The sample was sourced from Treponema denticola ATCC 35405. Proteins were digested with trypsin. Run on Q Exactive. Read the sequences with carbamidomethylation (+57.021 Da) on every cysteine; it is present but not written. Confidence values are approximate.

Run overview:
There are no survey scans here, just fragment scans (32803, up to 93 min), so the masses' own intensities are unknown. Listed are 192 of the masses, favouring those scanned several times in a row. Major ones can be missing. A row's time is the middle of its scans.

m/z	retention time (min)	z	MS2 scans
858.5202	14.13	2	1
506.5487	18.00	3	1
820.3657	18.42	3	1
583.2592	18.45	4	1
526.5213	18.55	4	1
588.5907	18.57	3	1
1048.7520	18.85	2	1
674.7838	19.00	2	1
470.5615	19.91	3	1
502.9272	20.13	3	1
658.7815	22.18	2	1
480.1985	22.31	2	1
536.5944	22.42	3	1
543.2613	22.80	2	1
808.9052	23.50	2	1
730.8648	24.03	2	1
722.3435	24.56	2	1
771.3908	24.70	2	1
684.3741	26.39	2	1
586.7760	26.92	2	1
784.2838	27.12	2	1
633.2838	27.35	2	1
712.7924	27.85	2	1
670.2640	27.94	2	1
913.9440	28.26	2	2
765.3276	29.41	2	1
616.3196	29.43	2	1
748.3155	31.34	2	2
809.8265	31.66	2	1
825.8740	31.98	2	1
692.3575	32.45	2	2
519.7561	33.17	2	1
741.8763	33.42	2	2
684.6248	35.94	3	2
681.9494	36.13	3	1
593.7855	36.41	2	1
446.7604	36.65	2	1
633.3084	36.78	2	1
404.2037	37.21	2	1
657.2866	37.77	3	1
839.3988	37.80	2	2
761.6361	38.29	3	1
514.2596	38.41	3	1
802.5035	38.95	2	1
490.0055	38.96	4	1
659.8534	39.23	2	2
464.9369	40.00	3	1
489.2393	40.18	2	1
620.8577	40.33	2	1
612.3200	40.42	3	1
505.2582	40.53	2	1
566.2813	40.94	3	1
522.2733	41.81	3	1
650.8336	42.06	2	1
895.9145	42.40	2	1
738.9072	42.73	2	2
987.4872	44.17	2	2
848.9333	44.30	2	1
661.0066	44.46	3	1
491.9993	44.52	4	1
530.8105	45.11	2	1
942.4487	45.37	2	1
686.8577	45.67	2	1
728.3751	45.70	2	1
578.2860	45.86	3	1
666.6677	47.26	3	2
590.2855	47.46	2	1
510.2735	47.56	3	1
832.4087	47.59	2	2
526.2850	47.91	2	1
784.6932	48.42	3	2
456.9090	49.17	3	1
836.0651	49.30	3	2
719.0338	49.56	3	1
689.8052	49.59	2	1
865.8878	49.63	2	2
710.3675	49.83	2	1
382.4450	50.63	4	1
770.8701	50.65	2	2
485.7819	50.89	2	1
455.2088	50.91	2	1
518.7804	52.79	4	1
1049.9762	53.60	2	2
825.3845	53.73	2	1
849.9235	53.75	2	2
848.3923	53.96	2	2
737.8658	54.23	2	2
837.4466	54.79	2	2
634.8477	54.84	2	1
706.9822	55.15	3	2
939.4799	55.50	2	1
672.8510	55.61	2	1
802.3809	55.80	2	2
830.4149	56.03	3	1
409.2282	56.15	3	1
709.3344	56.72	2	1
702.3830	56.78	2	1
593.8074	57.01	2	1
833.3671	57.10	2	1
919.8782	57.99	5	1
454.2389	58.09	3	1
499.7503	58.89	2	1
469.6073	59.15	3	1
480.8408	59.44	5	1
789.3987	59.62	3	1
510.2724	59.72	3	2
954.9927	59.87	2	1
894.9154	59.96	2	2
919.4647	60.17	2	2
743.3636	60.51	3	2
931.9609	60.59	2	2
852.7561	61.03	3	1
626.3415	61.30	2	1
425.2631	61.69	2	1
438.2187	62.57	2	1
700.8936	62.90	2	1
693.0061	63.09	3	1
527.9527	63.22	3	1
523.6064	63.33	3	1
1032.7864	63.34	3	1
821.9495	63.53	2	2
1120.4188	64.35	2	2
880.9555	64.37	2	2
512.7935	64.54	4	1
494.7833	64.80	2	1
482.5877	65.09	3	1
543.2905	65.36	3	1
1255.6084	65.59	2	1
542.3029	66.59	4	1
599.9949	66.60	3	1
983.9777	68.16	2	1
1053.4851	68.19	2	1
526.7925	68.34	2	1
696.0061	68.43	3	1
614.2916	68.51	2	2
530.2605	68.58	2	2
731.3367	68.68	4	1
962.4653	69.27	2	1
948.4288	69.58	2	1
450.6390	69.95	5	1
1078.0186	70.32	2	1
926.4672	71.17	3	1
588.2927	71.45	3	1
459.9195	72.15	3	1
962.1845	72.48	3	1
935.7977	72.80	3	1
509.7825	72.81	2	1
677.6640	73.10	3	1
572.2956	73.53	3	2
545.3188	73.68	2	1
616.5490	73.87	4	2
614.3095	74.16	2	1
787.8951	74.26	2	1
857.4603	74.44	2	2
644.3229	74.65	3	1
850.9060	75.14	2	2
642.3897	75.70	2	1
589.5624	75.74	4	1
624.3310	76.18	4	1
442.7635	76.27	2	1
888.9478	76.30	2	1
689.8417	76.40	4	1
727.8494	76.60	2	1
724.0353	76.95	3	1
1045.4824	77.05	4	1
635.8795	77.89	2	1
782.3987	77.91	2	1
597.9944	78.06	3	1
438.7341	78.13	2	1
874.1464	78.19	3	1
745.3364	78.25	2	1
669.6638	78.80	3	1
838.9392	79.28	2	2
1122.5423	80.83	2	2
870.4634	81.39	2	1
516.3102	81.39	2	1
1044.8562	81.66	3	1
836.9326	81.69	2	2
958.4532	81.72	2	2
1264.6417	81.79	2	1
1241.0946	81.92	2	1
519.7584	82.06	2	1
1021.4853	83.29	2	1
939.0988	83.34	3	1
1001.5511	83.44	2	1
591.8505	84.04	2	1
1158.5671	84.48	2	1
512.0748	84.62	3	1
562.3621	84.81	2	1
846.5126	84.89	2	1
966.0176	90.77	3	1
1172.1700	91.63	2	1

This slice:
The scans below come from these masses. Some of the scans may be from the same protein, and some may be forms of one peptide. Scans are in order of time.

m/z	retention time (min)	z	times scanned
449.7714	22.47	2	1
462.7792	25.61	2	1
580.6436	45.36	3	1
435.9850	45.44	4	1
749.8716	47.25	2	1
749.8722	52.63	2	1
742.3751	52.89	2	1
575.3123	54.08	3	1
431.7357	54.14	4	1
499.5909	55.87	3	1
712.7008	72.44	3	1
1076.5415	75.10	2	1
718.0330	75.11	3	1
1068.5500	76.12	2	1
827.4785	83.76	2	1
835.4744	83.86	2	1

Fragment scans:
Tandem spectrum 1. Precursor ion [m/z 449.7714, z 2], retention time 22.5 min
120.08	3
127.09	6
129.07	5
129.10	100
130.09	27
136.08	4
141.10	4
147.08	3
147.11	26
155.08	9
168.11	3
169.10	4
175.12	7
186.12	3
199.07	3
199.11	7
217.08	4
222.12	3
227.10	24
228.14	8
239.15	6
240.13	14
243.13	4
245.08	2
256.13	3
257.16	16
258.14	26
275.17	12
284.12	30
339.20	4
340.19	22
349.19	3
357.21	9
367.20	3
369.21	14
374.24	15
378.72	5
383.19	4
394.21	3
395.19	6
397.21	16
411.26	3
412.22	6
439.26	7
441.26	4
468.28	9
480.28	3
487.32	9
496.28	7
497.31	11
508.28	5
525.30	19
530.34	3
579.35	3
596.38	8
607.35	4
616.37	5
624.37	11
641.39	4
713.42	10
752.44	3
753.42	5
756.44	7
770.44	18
Peak identities:
- y1 +K, 147.11
- y2 +Q, 275.17
- y3 +V, 374.24
- y4 +I, 487.32
- y5 +E, 616.37
- y6 +P, 713.42
- y6++, 357.21
- y7 +G, 770.44
- b2 +KG, 186.12
- b4 +PE, 412.22
- b5 +I, 525.30
- b6 +V, 624.37
- b7 +Q, 752.44
- y1-H2O, 129.10
- y1-NH3, 130.09
- y2-H2O, 257.16
- y2-NH3, 258.14
- y7-NH3, 753.42
- b2-H2O, 168.11
- b2-NH3, 169.10
- b4-H2O, 394.21
- b4-NH3, 395.19
- b5-NH3, 508.28
- b6-NH3, 607.35
- a5, 497.31
- a6, 596.38
- prec-NH3++, 441.26
- internal GPE, 284.12
- internal PEI, 340.19
- internal GPEI, 397.21
- internal PEIV, 439.26
Proposed peptide: KGPEIVQK
Reliability: 0.99

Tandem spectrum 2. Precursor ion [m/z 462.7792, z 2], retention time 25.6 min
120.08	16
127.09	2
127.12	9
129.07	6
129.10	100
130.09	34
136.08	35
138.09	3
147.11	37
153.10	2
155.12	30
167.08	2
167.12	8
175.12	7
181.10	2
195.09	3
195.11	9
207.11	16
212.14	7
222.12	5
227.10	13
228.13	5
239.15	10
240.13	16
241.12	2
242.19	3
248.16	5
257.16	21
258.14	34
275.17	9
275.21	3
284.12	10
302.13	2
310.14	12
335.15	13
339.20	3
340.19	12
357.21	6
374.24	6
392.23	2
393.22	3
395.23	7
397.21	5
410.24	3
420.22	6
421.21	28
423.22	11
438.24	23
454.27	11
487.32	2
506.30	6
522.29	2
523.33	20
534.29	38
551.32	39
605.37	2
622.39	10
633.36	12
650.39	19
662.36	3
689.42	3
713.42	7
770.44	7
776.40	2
Relative to scan 1, the neutral mass is about 26.02 Da heavier. Shared peaks include that scan's y1, y2, y3, y4, y6, y6++ and y7. Shifted by that mass: that scan's b2 to 212.14, b4 to 438.24, b5 to 551.32, b6 to 650.39.
Peak identities:
- y1 +K, 147.11
- y2 +Q, 275.17
- y3 +V, 374.24
- y4 +I, 487.32
- y6 +PE, 713.42
- y6++, 357.21
- y7 +G, 770.44
- b1 +(+26.02)-K, 155.12
- b2 +G, 212.14
- b4 +PE, 438.24
- b5 +I, 551.32
- b6 +V, 650.39
- y1-H2O, 129.10
- y1-NH3, 130.09
- y2-H2O, 257.16
- y2-NH3, 258.14
- b2-NH3, 195.11
- b4-H2O, 420.22
- b4-NH3, 421.21
- b5-NH3, 534.29
- b6-NH3, 633.36
- a1, 127.12
- a4, 410.24
- a5, 523.33
- a6, 622.39
- prec-NH3++, 454.27
- internal PE, 227.10
- internal VQ, 228.13
- internal GPE, 284.12
- internal PEI, 340.19
- internal GPEI, 397.21
Proposed peptide: (+26.02)-KGPEIVQK
Reliability: 0.90

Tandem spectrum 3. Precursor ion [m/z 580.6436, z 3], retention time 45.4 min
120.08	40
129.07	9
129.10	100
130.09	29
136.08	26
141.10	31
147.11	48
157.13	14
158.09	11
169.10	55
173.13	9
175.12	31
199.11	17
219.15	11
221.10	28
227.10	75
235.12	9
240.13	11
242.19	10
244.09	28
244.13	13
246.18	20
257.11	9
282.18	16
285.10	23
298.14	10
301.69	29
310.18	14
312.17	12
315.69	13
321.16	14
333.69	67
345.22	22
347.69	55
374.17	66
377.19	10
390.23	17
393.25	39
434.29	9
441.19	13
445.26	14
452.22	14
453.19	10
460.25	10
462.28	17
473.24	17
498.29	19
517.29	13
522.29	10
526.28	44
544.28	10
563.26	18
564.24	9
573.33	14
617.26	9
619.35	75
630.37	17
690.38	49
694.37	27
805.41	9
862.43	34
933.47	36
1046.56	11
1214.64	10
Peak identities:
- y1 +K, 147.11
- y2 +V, 246.18
- y3 +F, 393.25
- y4 +E, 522.29
- y5 +P, 619.35
- y5++, 310.18
- y6 +A, 690.38
- y7 +D, 805.41
- y8 +G, 862.43
- y9 +A, 933.47
- y10 +I, 1046.56
- y12 +PA, 1214.64
- b2 +LK, 242.19
- b4 +M(+15.99)H, 526.28
- b5++ +P, 312.17
- b6 +A, 694.37
- b6++, 347.69
- y1-H2O, 129.10
- y1-NH3, 130.09
- b4-CH4SO, 462.28
- b6-CH4SO, 630.37
- a4, 498.29
- internal AGD, 244.09
- internal PAI, 282.18
- internal APE, 298.14
- internal PEF, 374.17
- internal M(+15.99)HPA, 453.19
- internal PEFV, 473.24
- Imm-F, 120.08
Proposed peptide: LKM(+15.99)HPAIAGDAPEFVK
Reliability: 0.99

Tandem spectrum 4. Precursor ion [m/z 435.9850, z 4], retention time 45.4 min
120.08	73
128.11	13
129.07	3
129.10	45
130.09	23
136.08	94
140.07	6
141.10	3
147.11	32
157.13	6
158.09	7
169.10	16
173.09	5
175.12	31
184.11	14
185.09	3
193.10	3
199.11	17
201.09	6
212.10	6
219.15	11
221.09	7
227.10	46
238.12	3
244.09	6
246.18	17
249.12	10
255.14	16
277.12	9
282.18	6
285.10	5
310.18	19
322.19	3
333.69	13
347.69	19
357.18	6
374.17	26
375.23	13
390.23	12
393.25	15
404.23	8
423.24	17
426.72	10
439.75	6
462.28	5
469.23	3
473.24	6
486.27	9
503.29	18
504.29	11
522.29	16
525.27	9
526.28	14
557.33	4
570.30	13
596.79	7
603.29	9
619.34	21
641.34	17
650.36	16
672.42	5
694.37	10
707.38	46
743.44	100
Peak identities:
- y1 +K, 147.11
- y2 +V, 246.18
- y3 +F, 393.25
- y4 +E, 522.29
- y5 +P, 619.34
- y5++, 310.18
- b4, 526.28
- b6 +PA, 694.37
- b6++, 347.69
- b7++ +I, 404.23
- b8++ +A, 439.75
- y1-H2O, 129.10
- y1-NH3, 130.09
- y4-H2O, 504.29
- b4-CH4SO, 462.28
- internal AGD, 244.09
- internal PAI, 282.18
- internal IAGD, 357.18
- internal PEF, 374.17
- internal PEFV, 473.24
- internal PAIAGD, 525.27
- Imm-F, 120.08
Proposed peptide: LKM(+15.99)HPAIAGDAPEFVK as its M+1 isotope
Reliability: 0.95

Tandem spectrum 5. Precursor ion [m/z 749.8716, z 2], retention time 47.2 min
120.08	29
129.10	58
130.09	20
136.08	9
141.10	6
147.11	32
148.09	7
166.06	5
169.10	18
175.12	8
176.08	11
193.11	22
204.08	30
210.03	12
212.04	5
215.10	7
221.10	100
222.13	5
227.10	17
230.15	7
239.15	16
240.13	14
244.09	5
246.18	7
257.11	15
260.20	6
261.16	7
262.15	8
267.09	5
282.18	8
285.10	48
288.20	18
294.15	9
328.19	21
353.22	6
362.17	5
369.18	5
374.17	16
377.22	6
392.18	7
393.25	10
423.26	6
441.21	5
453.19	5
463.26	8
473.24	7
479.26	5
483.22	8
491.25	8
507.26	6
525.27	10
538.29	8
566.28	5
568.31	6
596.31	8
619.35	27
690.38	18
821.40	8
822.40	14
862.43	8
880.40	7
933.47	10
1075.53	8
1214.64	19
Relative to scan 3, this peptide measures about 241.18 Da lighter. Recurring here: that scan's y1, y2, y3, y5, y6, y8, y9 and y12. Moved by the same mass: that scan's b4 to 285.10 (b2 here), b6 to 453.19 (b4 here).
Peak identities:
- y1 +K, 147.11
- y2 +V, 246.18
- y3 +F, 393.25
- y5 +PE, 619.35
- y6 +A, 690.38
- y8 +GD, 862.43
- y9 +A, 933.47
- y12 +PAI, 1214.64
- b2 +M(+15.99)H, 285.10
- b4 +PA, 453.19
- b5 +I, 566.28
- b9, 880.40
- y1-H2O, 129.10
- y1-NH3, 130.09
- b2-CH4SO, 221.10
- b2-H2O, 267.09
- a2, 257.11
- internal AGD, 244.09
- internal PAI, 282.18
- internal PAIA, 353.22
- internal PEF, 374.17
- internal PEFV, 473.24
- internal PAIAGD, 525.27
- Imm-F, 120.08
Proposed peptide: M(+15.99)HPAIAGDAPEFVK
Reliability: 0.99

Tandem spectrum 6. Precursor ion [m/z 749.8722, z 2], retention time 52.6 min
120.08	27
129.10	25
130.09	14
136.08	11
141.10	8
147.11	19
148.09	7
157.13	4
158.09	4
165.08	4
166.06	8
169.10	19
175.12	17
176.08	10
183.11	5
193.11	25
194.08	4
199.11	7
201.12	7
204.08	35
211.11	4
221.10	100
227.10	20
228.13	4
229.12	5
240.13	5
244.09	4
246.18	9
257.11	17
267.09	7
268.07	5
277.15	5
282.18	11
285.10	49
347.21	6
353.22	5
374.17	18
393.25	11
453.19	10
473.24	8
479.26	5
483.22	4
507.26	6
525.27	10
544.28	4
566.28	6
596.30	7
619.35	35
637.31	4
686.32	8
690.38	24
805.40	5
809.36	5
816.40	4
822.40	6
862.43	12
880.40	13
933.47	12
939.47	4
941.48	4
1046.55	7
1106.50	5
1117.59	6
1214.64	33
The same precursor as scan 5, but 5 min later. The peaks in common include that scan's y1, y2, y3, y5, y6, y8, y9 and y12.
Peak identities:
- y1 +K, 147.11
- y2 +V, 246.18
- y3 +F, 393.25
- y5 +PE, 619.35
- y6 +A, 690.38
- y7 +D, 805.40
- y8 +G, 862.43
- y9 +A, 933.47
- y10 +I, 1046.55
- y11 +A, 1117.59
- y12 +P, 1214.64
- b2 +M(+15.99)H, 285.10
- b4 +PA, 453.19
- b5 +I, 566.28
- b6 +A, 637.31
- b8 +GD, 809.36
- b9 +A, 880.40
- b11 +PE, 1106.50
- y1-H2O, 129.10
- y1-NH3, 130.09
- b2-CH4SO, 221.10
- b2-H2O, 267.09
- b9-CH4SO, 816.40
- a2, 257.11
- internal PA-CO, 141.10
- internal PA, 169.10
- internal PE-CO, 199.11
- internal PE, 227.10
- internal AGD, 244.09
- internal PAI, 282.18
- internal PAIA, 353.22
- internal PEF, 374.17
- internal PEFV, 473.24
- internal PAIAGD, 525.27
- Imm-F, 120.08
Proposed peptide: M(+15.99)HPAIAGDAPEFVK
Reliability: 0.99

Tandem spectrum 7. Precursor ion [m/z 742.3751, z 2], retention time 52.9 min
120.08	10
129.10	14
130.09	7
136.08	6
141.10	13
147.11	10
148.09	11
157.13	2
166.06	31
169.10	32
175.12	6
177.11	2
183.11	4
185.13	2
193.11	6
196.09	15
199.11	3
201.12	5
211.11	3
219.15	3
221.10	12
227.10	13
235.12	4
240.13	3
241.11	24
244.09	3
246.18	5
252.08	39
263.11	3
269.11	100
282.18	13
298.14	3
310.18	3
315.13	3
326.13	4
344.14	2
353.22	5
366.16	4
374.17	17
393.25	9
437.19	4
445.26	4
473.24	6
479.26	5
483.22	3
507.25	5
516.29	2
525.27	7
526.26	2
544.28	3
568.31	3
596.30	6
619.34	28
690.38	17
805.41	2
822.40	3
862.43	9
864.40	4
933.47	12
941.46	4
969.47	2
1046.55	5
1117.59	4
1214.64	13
Peak identities:
- y1 +K, 147.11
- y2 +V, 246.18
- y3 +F, 393.25
- y5 +PE, 619.34
- y6 +A, 690.38
- y7 +D, 805.41
- y8 +G, 862.43
- y9 +A, 933.47
- y10 +I, 1046.55
- y11 +A, 1117.59
- y12 +P, 1214.64
- b2 +MH, 269.11
- b3 +P, 366.16
- b4 +A, 437.19
- b9, 864.40
- y1-H2O, 129.10
- y1-NH3, 130.09
- a2, 241.11
- internal PA-CO, 141.10
- internal AI-CO, 157.13
- internal PA, 169.10
- internal AI, 185.13
- internal PE-CO, 199.11
- internal PE, 227.10
- internal HP, 235.12
- internal AGD, 244.09
- internal PAI, 282.18
- internal APE, 298.14
- internal AGDA, 315.13
- internal PAIA, 353.22
- internal PEF, 374.17
- internal PEFV, 473.24
- internal PAIAGD, 525.27
- Imm-F, 120.08
Proposed peptide: MHPAIAGDAPEFVK as its M+1 isotope
Reliability: 0.99

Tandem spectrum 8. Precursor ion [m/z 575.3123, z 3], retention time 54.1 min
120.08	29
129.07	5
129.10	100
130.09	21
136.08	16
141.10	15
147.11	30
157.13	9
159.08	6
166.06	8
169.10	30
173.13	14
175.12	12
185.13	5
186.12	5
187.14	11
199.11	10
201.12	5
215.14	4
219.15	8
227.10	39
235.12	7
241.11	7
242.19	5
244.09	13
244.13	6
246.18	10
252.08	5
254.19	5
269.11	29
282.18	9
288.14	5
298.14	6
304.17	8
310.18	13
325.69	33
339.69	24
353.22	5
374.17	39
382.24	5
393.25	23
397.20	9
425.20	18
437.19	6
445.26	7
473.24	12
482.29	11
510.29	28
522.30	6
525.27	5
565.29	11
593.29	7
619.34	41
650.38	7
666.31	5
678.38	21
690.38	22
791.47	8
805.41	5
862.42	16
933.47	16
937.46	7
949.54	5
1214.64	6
Relative to scan 3, this peptide measures about 15.99 Da lighter. The peaks in common include that scan's y2, y3, y5, y5++, y6, y7, y9 and y12. Moved by the same mass, divided by the ion's charge: that scan's b4 to 510.29, b5++ to 304.17, b6 to 678.38, b6++ to 339.69.
Peak identities:
- y1 +K, 147.11
- y2 +V, 246.18
- y3 +F, 393.25
- y5 +PE, 619.34
- y5++, 310.18
- y6 +A, 690.38
- y7 +D, 805.41
- y9 +AG, 933.47
- y12 +PAI, 1214.64
- b2 +LK, 242.19
- b4 +MH, 510.29
- b5++ +P, 304.17
- b6 +A, 678.38
- b6++, 339.69
- y1-H2O, 129.10
- y1-NH3, 130.09
- a4, 482.29
- a6, 650.38
- internal AGD, 244.09
- internal PAI, 282.18
- internal APE, 298.14
- internal PAIA, 353.22
- internal PEF, 374.17
- internal KMH, 397.20
- internal MHPA, 437.19
- internal PEFV, 473.24
- internal PAIAGD, 525.27
- Imm-F, 120.08
Proposed peptide: LKMHPAIAGDAPEFVK
Reliability: 0.99

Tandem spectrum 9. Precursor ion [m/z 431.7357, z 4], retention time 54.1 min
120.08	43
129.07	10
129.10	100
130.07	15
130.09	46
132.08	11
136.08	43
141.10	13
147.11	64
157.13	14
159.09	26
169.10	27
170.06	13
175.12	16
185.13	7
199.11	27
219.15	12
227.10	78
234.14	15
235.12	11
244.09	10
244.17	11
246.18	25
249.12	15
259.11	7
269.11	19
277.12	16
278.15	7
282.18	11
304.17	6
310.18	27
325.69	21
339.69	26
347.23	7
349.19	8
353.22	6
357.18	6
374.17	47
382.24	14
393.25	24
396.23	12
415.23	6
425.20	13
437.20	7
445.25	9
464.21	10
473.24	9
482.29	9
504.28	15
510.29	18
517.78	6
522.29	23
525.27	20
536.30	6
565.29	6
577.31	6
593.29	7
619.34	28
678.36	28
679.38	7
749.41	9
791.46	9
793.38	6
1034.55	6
The same neutral mass as scan 8, in a different charge state and at about the same time. The peaks in common include that scan's b4, b5++, b6++, y1, y2, y3, y5 and y5++.
Peak identities:
- y1 +K, 147.11
- y2 +V, 246.18
- y3 +F, 393.25
- y4 +E, 522.29
- y5 +P, 619.34
- y5++, 310.18
- b4, 510.29
- b5++ +P, 304.17
- b6++ +A, 339.69
- b7 +I, 791.46
- b7++, 396.23
- b10 +AGD, 1034.55
- b10++, 517.78
- y1-H2O, 129.10
- y1-NH3, 130.09
- y4-H2O, 504.28
- a4, 482.29
- internal AGD, 244.09
- internal PAI, 282.18
- internal PAIA, 353.22
- internal IAGD, 357.18
- internal PEF, 374.17
- internal MHPA, 437.20
- internal PEFV, 473.24
- internal PAIAGD, 525.27
- Imm-F, 120.08
Proposed peptide: LKMHPAIAGDAPEFVK
Reliability: 0.99

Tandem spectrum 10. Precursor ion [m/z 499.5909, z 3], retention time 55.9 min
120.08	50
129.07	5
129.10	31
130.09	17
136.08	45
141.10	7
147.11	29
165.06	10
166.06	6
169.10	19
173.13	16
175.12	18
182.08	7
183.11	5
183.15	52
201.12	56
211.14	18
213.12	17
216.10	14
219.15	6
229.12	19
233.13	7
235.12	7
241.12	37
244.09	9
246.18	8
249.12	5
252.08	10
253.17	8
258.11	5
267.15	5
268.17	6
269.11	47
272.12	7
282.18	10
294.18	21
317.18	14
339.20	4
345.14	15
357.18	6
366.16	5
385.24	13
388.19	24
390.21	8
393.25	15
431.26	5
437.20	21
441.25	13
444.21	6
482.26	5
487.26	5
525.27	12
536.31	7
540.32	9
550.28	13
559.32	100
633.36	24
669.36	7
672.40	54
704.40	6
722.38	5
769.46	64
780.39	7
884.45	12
Relative to scan 5, this peptide measures about 1.98 Da lighter. The peaks in common include scan 5's y1, y2 and y3.
Peak identities:
- y1 +K, 147.11
- y2 +V, 246.18
- y3 +F, 393.25
- y4 +E(+14.02), 536.31
- y5 +P, 633.36
- y5++, 317.18
- y6 +A, 704.40
- b2 +MH, 269.11
- b3 +P, 366.16
- b4 +A, 437.20
- b5 +I, 550.28
- y1-H2O, 129.10
- y1-NH3, 130.09
- internal AGD, 244.09
- internal PAI, 282.18
- internal IAGD, 357.18
- internal PE(+14.02)F, 388.19
- internal PE(+14.02)FV, 487.26
- internal PAIAGD, 525.27
- Imm-F, 120.08
Proposed peptide: MHPAIAGDAPE(+14.02)FVK
Reliability: 0.90

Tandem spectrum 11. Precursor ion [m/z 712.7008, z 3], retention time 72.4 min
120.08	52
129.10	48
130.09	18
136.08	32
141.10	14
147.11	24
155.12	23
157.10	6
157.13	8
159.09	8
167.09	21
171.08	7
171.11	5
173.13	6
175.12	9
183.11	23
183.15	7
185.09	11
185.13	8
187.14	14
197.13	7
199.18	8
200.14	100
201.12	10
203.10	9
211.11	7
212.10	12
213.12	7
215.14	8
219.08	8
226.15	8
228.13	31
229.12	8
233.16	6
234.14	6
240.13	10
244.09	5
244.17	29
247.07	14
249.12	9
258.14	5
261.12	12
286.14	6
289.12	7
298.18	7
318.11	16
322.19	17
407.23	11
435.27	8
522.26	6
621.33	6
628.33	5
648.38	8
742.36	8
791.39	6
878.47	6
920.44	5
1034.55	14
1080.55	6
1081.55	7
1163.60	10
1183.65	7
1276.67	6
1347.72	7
Peak identities:
- y1 +K, 147.11
- y2 +P, 244.17
- y3 +Y, 407.23
- y4 +D, 522.26
- y5 +V, 621.33
- y7 +EK, 878.47
- y9 +GV, 1034.55
- y10 +E, 1163.60
- y11 +L, 1276.67
- y12 +A, 1347.72
- b2 +NI, 228.13
- y1-H2O, 129.10
- y1-NH3, 130.09
- y2-H2O, 226.15
- b2-NH3, 211.11
- a2, 200.14
- internal EGV, 286.14
- internal DMA, 318.11
- Imm-Y, 136.08
Proposed peptide: NITTIDMALEGVEKVDYPK
Reliability: 0.99

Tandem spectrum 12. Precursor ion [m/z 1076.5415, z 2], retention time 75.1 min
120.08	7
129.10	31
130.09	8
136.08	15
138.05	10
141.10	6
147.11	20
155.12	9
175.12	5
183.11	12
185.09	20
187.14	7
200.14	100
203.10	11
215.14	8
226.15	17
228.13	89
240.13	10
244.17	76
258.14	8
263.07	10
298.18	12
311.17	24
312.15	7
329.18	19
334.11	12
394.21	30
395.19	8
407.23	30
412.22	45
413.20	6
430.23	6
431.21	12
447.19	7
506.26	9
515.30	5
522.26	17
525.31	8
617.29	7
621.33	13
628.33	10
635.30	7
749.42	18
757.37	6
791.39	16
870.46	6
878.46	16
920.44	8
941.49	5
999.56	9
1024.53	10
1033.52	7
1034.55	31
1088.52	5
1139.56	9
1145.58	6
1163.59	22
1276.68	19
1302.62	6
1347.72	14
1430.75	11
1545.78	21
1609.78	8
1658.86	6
Against scan 11, this peptide measures about 15.99 Da heavier. Recurring here: scan 11's y3, y4, y5, y7, y9, y10, y11 and y12.
Peak identities:
- y1 +K, 147.11
- y2 +P, 244.17
- y3 +Y, 407.23
- y4 +D, 522.26
- y5 +V, 621.33
- y6 +K, 749.42
- y7 +E, 878.46
- y9 +GV, 1034.55
- y10 +E, 1163.59
- y11 +L, 1276.68
- y12 +A, 1347.72
- y14 +DM(+15.99), 1609.78
- b2 +NI, 228.13
- b3 +T, 329.18
- b4 +T, 430.23
- y1-H2O, 129.10
- y1-NH3, 130.09
- y2-H2O, 226.15
- y10-H2O, 1145.58
- y13-CH4SO, 1430.75
- y14-CH4SO, 1545.78
- y15-CH4SO, 1658.86
- b3-H2O, 311.17
- b3-NH3, 312.15
- b4-H2O, 412.22
- b4-NH3, 413.20
- b5-H2O, 525.31
- b14-H2O++, 757.37
- a2, 200.14
- internal TT-H2O, 185.09
- internal IT-CO, 187.14
- internal TT, 203.10
- internal IT, 215.14
- internal EK-H2O, 240.13
- internal EK, 258.14
- internal DM(+15.99), 263.07
- internal DM(+15.99)A, 334.11
- internal TTID, 431.21
- internal IDM(+15.99)A, 447.19
- internal KVDY, 506.26
- Imm-Y, 136.08
Proposed peptide: NITTIDM(+15.99)ALEGVEKVDYPK
Reliability: 0.99

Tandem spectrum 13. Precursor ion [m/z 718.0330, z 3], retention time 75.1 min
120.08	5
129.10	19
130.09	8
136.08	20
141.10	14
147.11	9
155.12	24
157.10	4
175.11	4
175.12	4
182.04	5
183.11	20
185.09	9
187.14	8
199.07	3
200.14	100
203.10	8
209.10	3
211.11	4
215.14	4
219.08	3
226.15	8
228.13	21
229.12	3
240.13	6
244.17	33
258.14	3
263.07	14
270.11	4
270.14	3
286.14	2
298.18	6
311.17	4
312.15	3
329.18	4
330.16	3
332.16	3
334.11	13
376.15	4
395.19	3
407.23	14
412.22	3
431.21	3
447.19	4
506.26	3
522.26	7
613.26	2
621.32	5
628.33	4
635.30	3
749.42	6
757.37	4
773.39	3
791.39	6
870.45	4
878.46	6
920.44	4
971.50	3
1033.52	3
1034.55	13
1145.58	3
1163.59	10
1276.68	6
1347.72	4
The same neutral mass as scan 12, in a different charge state and at about the same time. The peaks in common include scan 12's y4, y5, y6, y7, y9, y10, y11 and y12.
Peak identities:
- y1 +K, 147.11
- y2 +P, 244.17
- y3 +Y, 407.23
- y4 +D, 522.26
- y5 +V, 621.32
- y6 +K, 749.42
- y7 +E, 878.46
- y9 +GV, 1034.55
- y10 +E, 1163.59
- y11 +L, 1276.68
- y12 +A, 1347.72
- b2 +NI, 228.13
- b3 +T, 329.18
- y1-H2O, 129.10
- y1-NH3, 130.09
- y2-H2O, 226.15
- y10-H2O, 1145.58
- b2-NH3, 211.11
- b3-NH3, 312.15
- b4-H2O, 412.22
- a2, 200.14
- internal GV, 157.10
- internal TT-CO, 175.11
- internal TT-H2O, 185.09
- internal IT-CO, 187.14
- internal TT, 203.10
- internal IT, 215.14
- internal M(+15.99)A, 219.08
- internal ID, 229.12
- internal EK-H2O, 240.13
- internal EK, 258.14
- internal DM(+15.99), 263.07
- internal EGV, 286.14
- internal TID, 330.16
- internal M(+15.99)AL, 332.16
- internal DM(+15.99)A, 334.11
- internal IDM(+15.99), 376.15
- internal TTID, 431.21
- internal IDM(+15.99)A, 447.19
- internal KVDY, 506.26
- Imm-Y, 136.08
Proposed peptide: NITTIDM(+15.99)ALEGVEKVDYPK
Reliability: 0.99

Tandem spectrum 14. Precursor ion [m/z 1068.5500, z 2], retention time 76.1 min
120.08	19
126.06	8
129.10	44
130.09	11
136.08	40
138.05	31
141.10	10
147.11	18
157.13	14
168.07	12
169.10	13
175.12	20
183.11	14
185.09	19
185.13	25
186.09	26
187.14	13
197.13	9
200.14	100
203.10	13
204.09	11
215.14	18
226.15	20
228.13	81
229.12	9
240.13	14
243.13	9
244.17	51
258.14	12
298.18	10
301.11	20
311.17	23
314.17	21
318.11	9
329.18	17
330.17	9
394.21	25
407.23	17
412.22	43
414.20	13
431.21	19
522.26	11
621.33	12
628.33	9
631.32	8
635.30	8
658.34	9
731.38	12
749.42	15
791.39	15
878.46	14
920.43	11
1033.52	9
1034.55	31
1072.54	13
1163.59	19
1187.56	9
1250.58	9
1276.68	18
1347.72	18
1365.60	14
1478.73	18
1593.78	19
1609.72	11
Same neutral mass as scan 11, in a different charge state, but 4 min later. Recurring here: scan 11's y3, y4, y5, y7, y9, y10, y11 and y12.
Peak identities:
- y1 +K, 147.11
- y2 +P, 244.17
- y3 +Y, 407.23
- y4 +D, 522.26
- y5 +V, 621.33
- y6 +K, 749.42
- y7 +E, 878.46
- y9 +GV, 1034.55
- y10 +E, 1163.59
- y11 +L, 1276.68
- y12 +A, 1347.72
- y14 +DM, 1593.78
- b2 +NI, 228.13
- b3 +T, 329.18
- b6 +TID, 658.34
- y1-H2O, 129.10
- y1-NH3, 130.09
- y2-H2O, 226.15
- b3-H2O, 311.17
- b4-H2O, 412.22
- a2, 200.14
- internal AL-CO, 157.13
- internal TT-H2O, 185.09
- internal AL, 185.13
- internal IT-CO, 187.14
- internal IT-H2O, 197.13
- internal TT, 203.10
- internal IT, 215.14
- internal ID, 229.12
- internal EK-H2O, 240.13
- internal LE, 243.13
- internal EK, 258.14
- internal ALE, 314.17
- internal DMA, 318.11
- internal TID, 330.17
- internal TTID, 431.21
- Imm-Y, 136.08
Proposed peptide: NITTIDMALEGVEKVDYPK
Reliability: 0.99

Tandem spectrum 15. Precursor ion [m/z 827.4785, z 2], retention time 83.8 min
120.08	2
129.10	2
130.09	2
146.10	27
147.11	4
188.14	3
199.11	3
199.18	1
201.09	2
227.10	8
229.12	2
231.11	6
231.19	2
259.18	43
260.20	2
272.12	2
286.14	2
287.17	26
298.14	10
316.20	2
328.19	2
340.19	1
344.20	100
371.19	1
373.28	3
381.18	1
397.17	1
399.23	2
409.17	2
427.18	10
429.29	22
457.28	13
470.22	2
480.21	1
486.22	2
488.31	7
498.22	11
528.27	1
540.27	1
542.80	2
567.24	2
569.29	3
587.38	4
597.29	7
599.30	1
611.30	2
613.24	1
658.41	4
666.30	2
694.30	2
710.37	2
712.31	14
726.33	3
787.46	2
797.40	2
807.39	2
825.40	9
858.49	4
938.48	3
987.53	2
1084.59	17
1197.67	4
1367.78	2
Peak identities:
- y1 +K, 147.11
- y2 +I, 260.20
- y3 +L, 373.28
- y4 +D, 488.31
- y5 +V, 587.38
- y6 +A, 658.41
- y7 +E, 787.46
- y8 +A, 858.49
- y9 +E, 987.53
- y10 +P, 1084.59
- y10++, 542.80
- y11 +L, 1197.67
- y13 +GI, 1367.78
- b2 +(+26.02)-IF, 287.17
- b3 +G, 344.20
- b4 +I, 457.28
- y1-H2O, 129.10
- y1-NH3, 130.09
- a2, 259.18
- a3, 316.20
- a4, 429.29
- internal PE-CO, 199.11
- internal EA, 201.09
- internal PE, 227.10
- internal DL, 229.12
- internal AEA, 272.12
- internal AVD, 286.14
- internal PEA, 298.14
- internal VDL, 328.19
- internal LPE, 340.19
- internal PEAE, 427.18
- internal PEAEA, 498.22
- internal PEAEAV, 597.29
- Imm-F, 120.08
Proposed peptide: (+26.02)-IFGILPEAEAVDLIK
Reliability: 0.90

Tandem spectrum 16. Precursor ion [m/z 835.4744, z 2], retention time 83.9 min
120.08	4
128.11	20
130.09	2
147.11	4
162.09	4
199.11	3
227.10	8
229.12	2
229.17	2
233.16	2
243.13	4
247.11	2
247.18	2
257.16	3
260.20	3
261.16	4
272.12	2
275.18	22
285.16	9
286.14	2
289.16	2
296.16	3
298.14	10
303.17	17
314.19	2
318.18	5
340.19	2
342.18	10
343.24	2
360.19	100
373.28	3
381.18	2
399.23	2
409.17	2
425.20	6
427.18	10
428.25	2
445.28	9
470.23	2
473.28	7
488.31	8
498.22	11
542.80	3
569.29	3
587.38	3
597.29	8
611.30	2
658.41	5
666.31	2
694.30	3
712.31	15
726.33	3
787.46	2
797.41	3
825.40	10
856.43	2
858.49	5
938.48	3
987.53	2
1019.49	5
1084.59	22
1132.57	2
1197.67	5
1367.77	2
Relative to scan 15, this peptide measures about 15.99 Da heavier. Recurring here: scan 15's y6, y7, y8, y9, y10, y10++, y11 and y13. Shifted by that mass: that scan's b2 to 303.17, b3 to 360.19, b4 to 473.28.
Peak identities:
- y1 +K, 147.11
- y2 +I, 260.20
- y3 +L, 373.28
- y4 +D, 488.31
- y5 +V, 587.38
- y6 +A, 658.41
- y7 +E, 787.46
- y8 +A, 858.49
- y9 +E, 987.53
- y10 +P, 1084.59
- y10++, 542.80
- y11 +L, 1197.67
- y13 +GI, 1367.77
- b2 +(+42.01)-IF, 303.17
- b3 +G, 360.19
- b4 +I, 473.28
- y1-NH3, 130.09
- b2-H2O, 285.16
- b3-H2O, 342.18
- a1, 128.11
- a2, 275.18
- a4, 445.28
- internal PE-CO, 199.11
- internal PE, 227.10
- internal DL, 229.12
- internal AEA, 272.12
- internal AVD, 286.14
- internal PEA, 298.14
- internal FGI, 318.18
- internal LPE, 340.19
- internal PEAE, 427.18
- internal PEAEA, 498.22
- internal PEAEAV, 597.29
- Imm-F, 120.08
Proposed peptide: (+42.01)-IFGILPEAEAVDLIK
Reliability: 0.90

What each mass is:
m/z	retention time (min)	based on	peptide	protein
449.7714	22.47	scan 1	KGPEIVQK	Pyruvate ferredoxin/flavodoxin oxidoreductase family protein (Q73PY0)
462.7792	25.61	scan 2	(+26.02)-KGPEIVQK	Pyruvate ferredoxin/flavodoxin oxidoreductase family protein (Q73PY0)
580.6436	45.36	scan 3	LKM(+15.99)HPAIAGDAPEFVK	Pyruvate ferredoxin/flavodoxin oxidoreductase family protein (Q73PY0)
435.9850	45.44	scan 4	LKM(+15.99)HPAIAGDAPEFVK as its M+1 isotope	Pyruvate ferredoxin/flavodoxin oxidoreductase family protein (Q73PY0)
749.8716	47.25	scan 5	M(+15.99)HPAIAGDAPEFVK	Pyruvate ferredoxin/flavodoxin oxidoreductase family protein (Q73PY0)
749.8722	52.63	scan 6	M(+15.99)HPAIAGDAPEFVK	Pyruvate ferredoxin/flavodoxin oxidoreductase family protein (Q73PY0)
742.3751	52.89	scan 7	MHPAIAGDAPEFVK as its M+1 isotope	Pyruvate ferredoxin/flavodoxin oxidoreductase family protein (Q73PY0)
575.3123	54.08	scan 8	LKMHPAIAGDAPEFVK	Pyruvate ferredoxin/flavodoxin oxidoreductase family protein (Q73PY0)
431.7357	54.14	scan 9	LKMHPAIAGDAPEFVK	Pyruvate ferredoxin/flavodoxin oxidoreductase family protein (Q73PY0)
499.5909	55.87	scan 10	MHPAIAGDAPE(+14.02)FVK	Pyruvate ferredoxin/flavodoxin oxidoreductase family protein (Q73PY0)
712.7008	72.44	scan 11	NITTIDMALEGVEKVDYPK	Pyruvate ferredoxin/flavodoxin oxidoreductase family protein (Q73PY0)
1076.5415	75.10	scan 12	NITTIDM(+15.99)ALEGVEKVDYPK	Pyruvate ferredoxin/flavodoxin oxidoreductase family protein (Q73PY0)
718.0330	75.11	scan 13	NITTIDM(+15.99)ALEGVEKVDYPK	Pyruvate ferredoxin/flavodoxin oxidoreductase family protein (Q73PY0)
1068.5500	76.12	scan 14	NITTIDMALEGVEKVDYPK	Pyruvate ferredoxin/flavodoxin oxidoreductase family protein (Q73PY0)
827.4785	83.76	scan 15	(+26.02)-IFGILPEAEAVDLIK	Pyruvate ferredoxin/flavodoxin oxidoreductase family protein (Q73PY0)
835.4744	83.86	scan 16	(+42.01)-IFGILPEAEAVDLIK	Pyruvate ferredoxin/flavodoxin oxidoreductase family protein (Q73PY0)

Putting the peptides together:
- Scans 1, 2, 3, 4, 5, 6, 7, 8, 9, 10, 11, 12, 13, 14, 15 and 16: 5 peptides of Pyruvate ferredoxin/flavodoxin oxidoreductase family protein (TDE_0665, Q73PY0). These scans cover residues 577-591, 601-627 and 633-648 of its 1186 residues.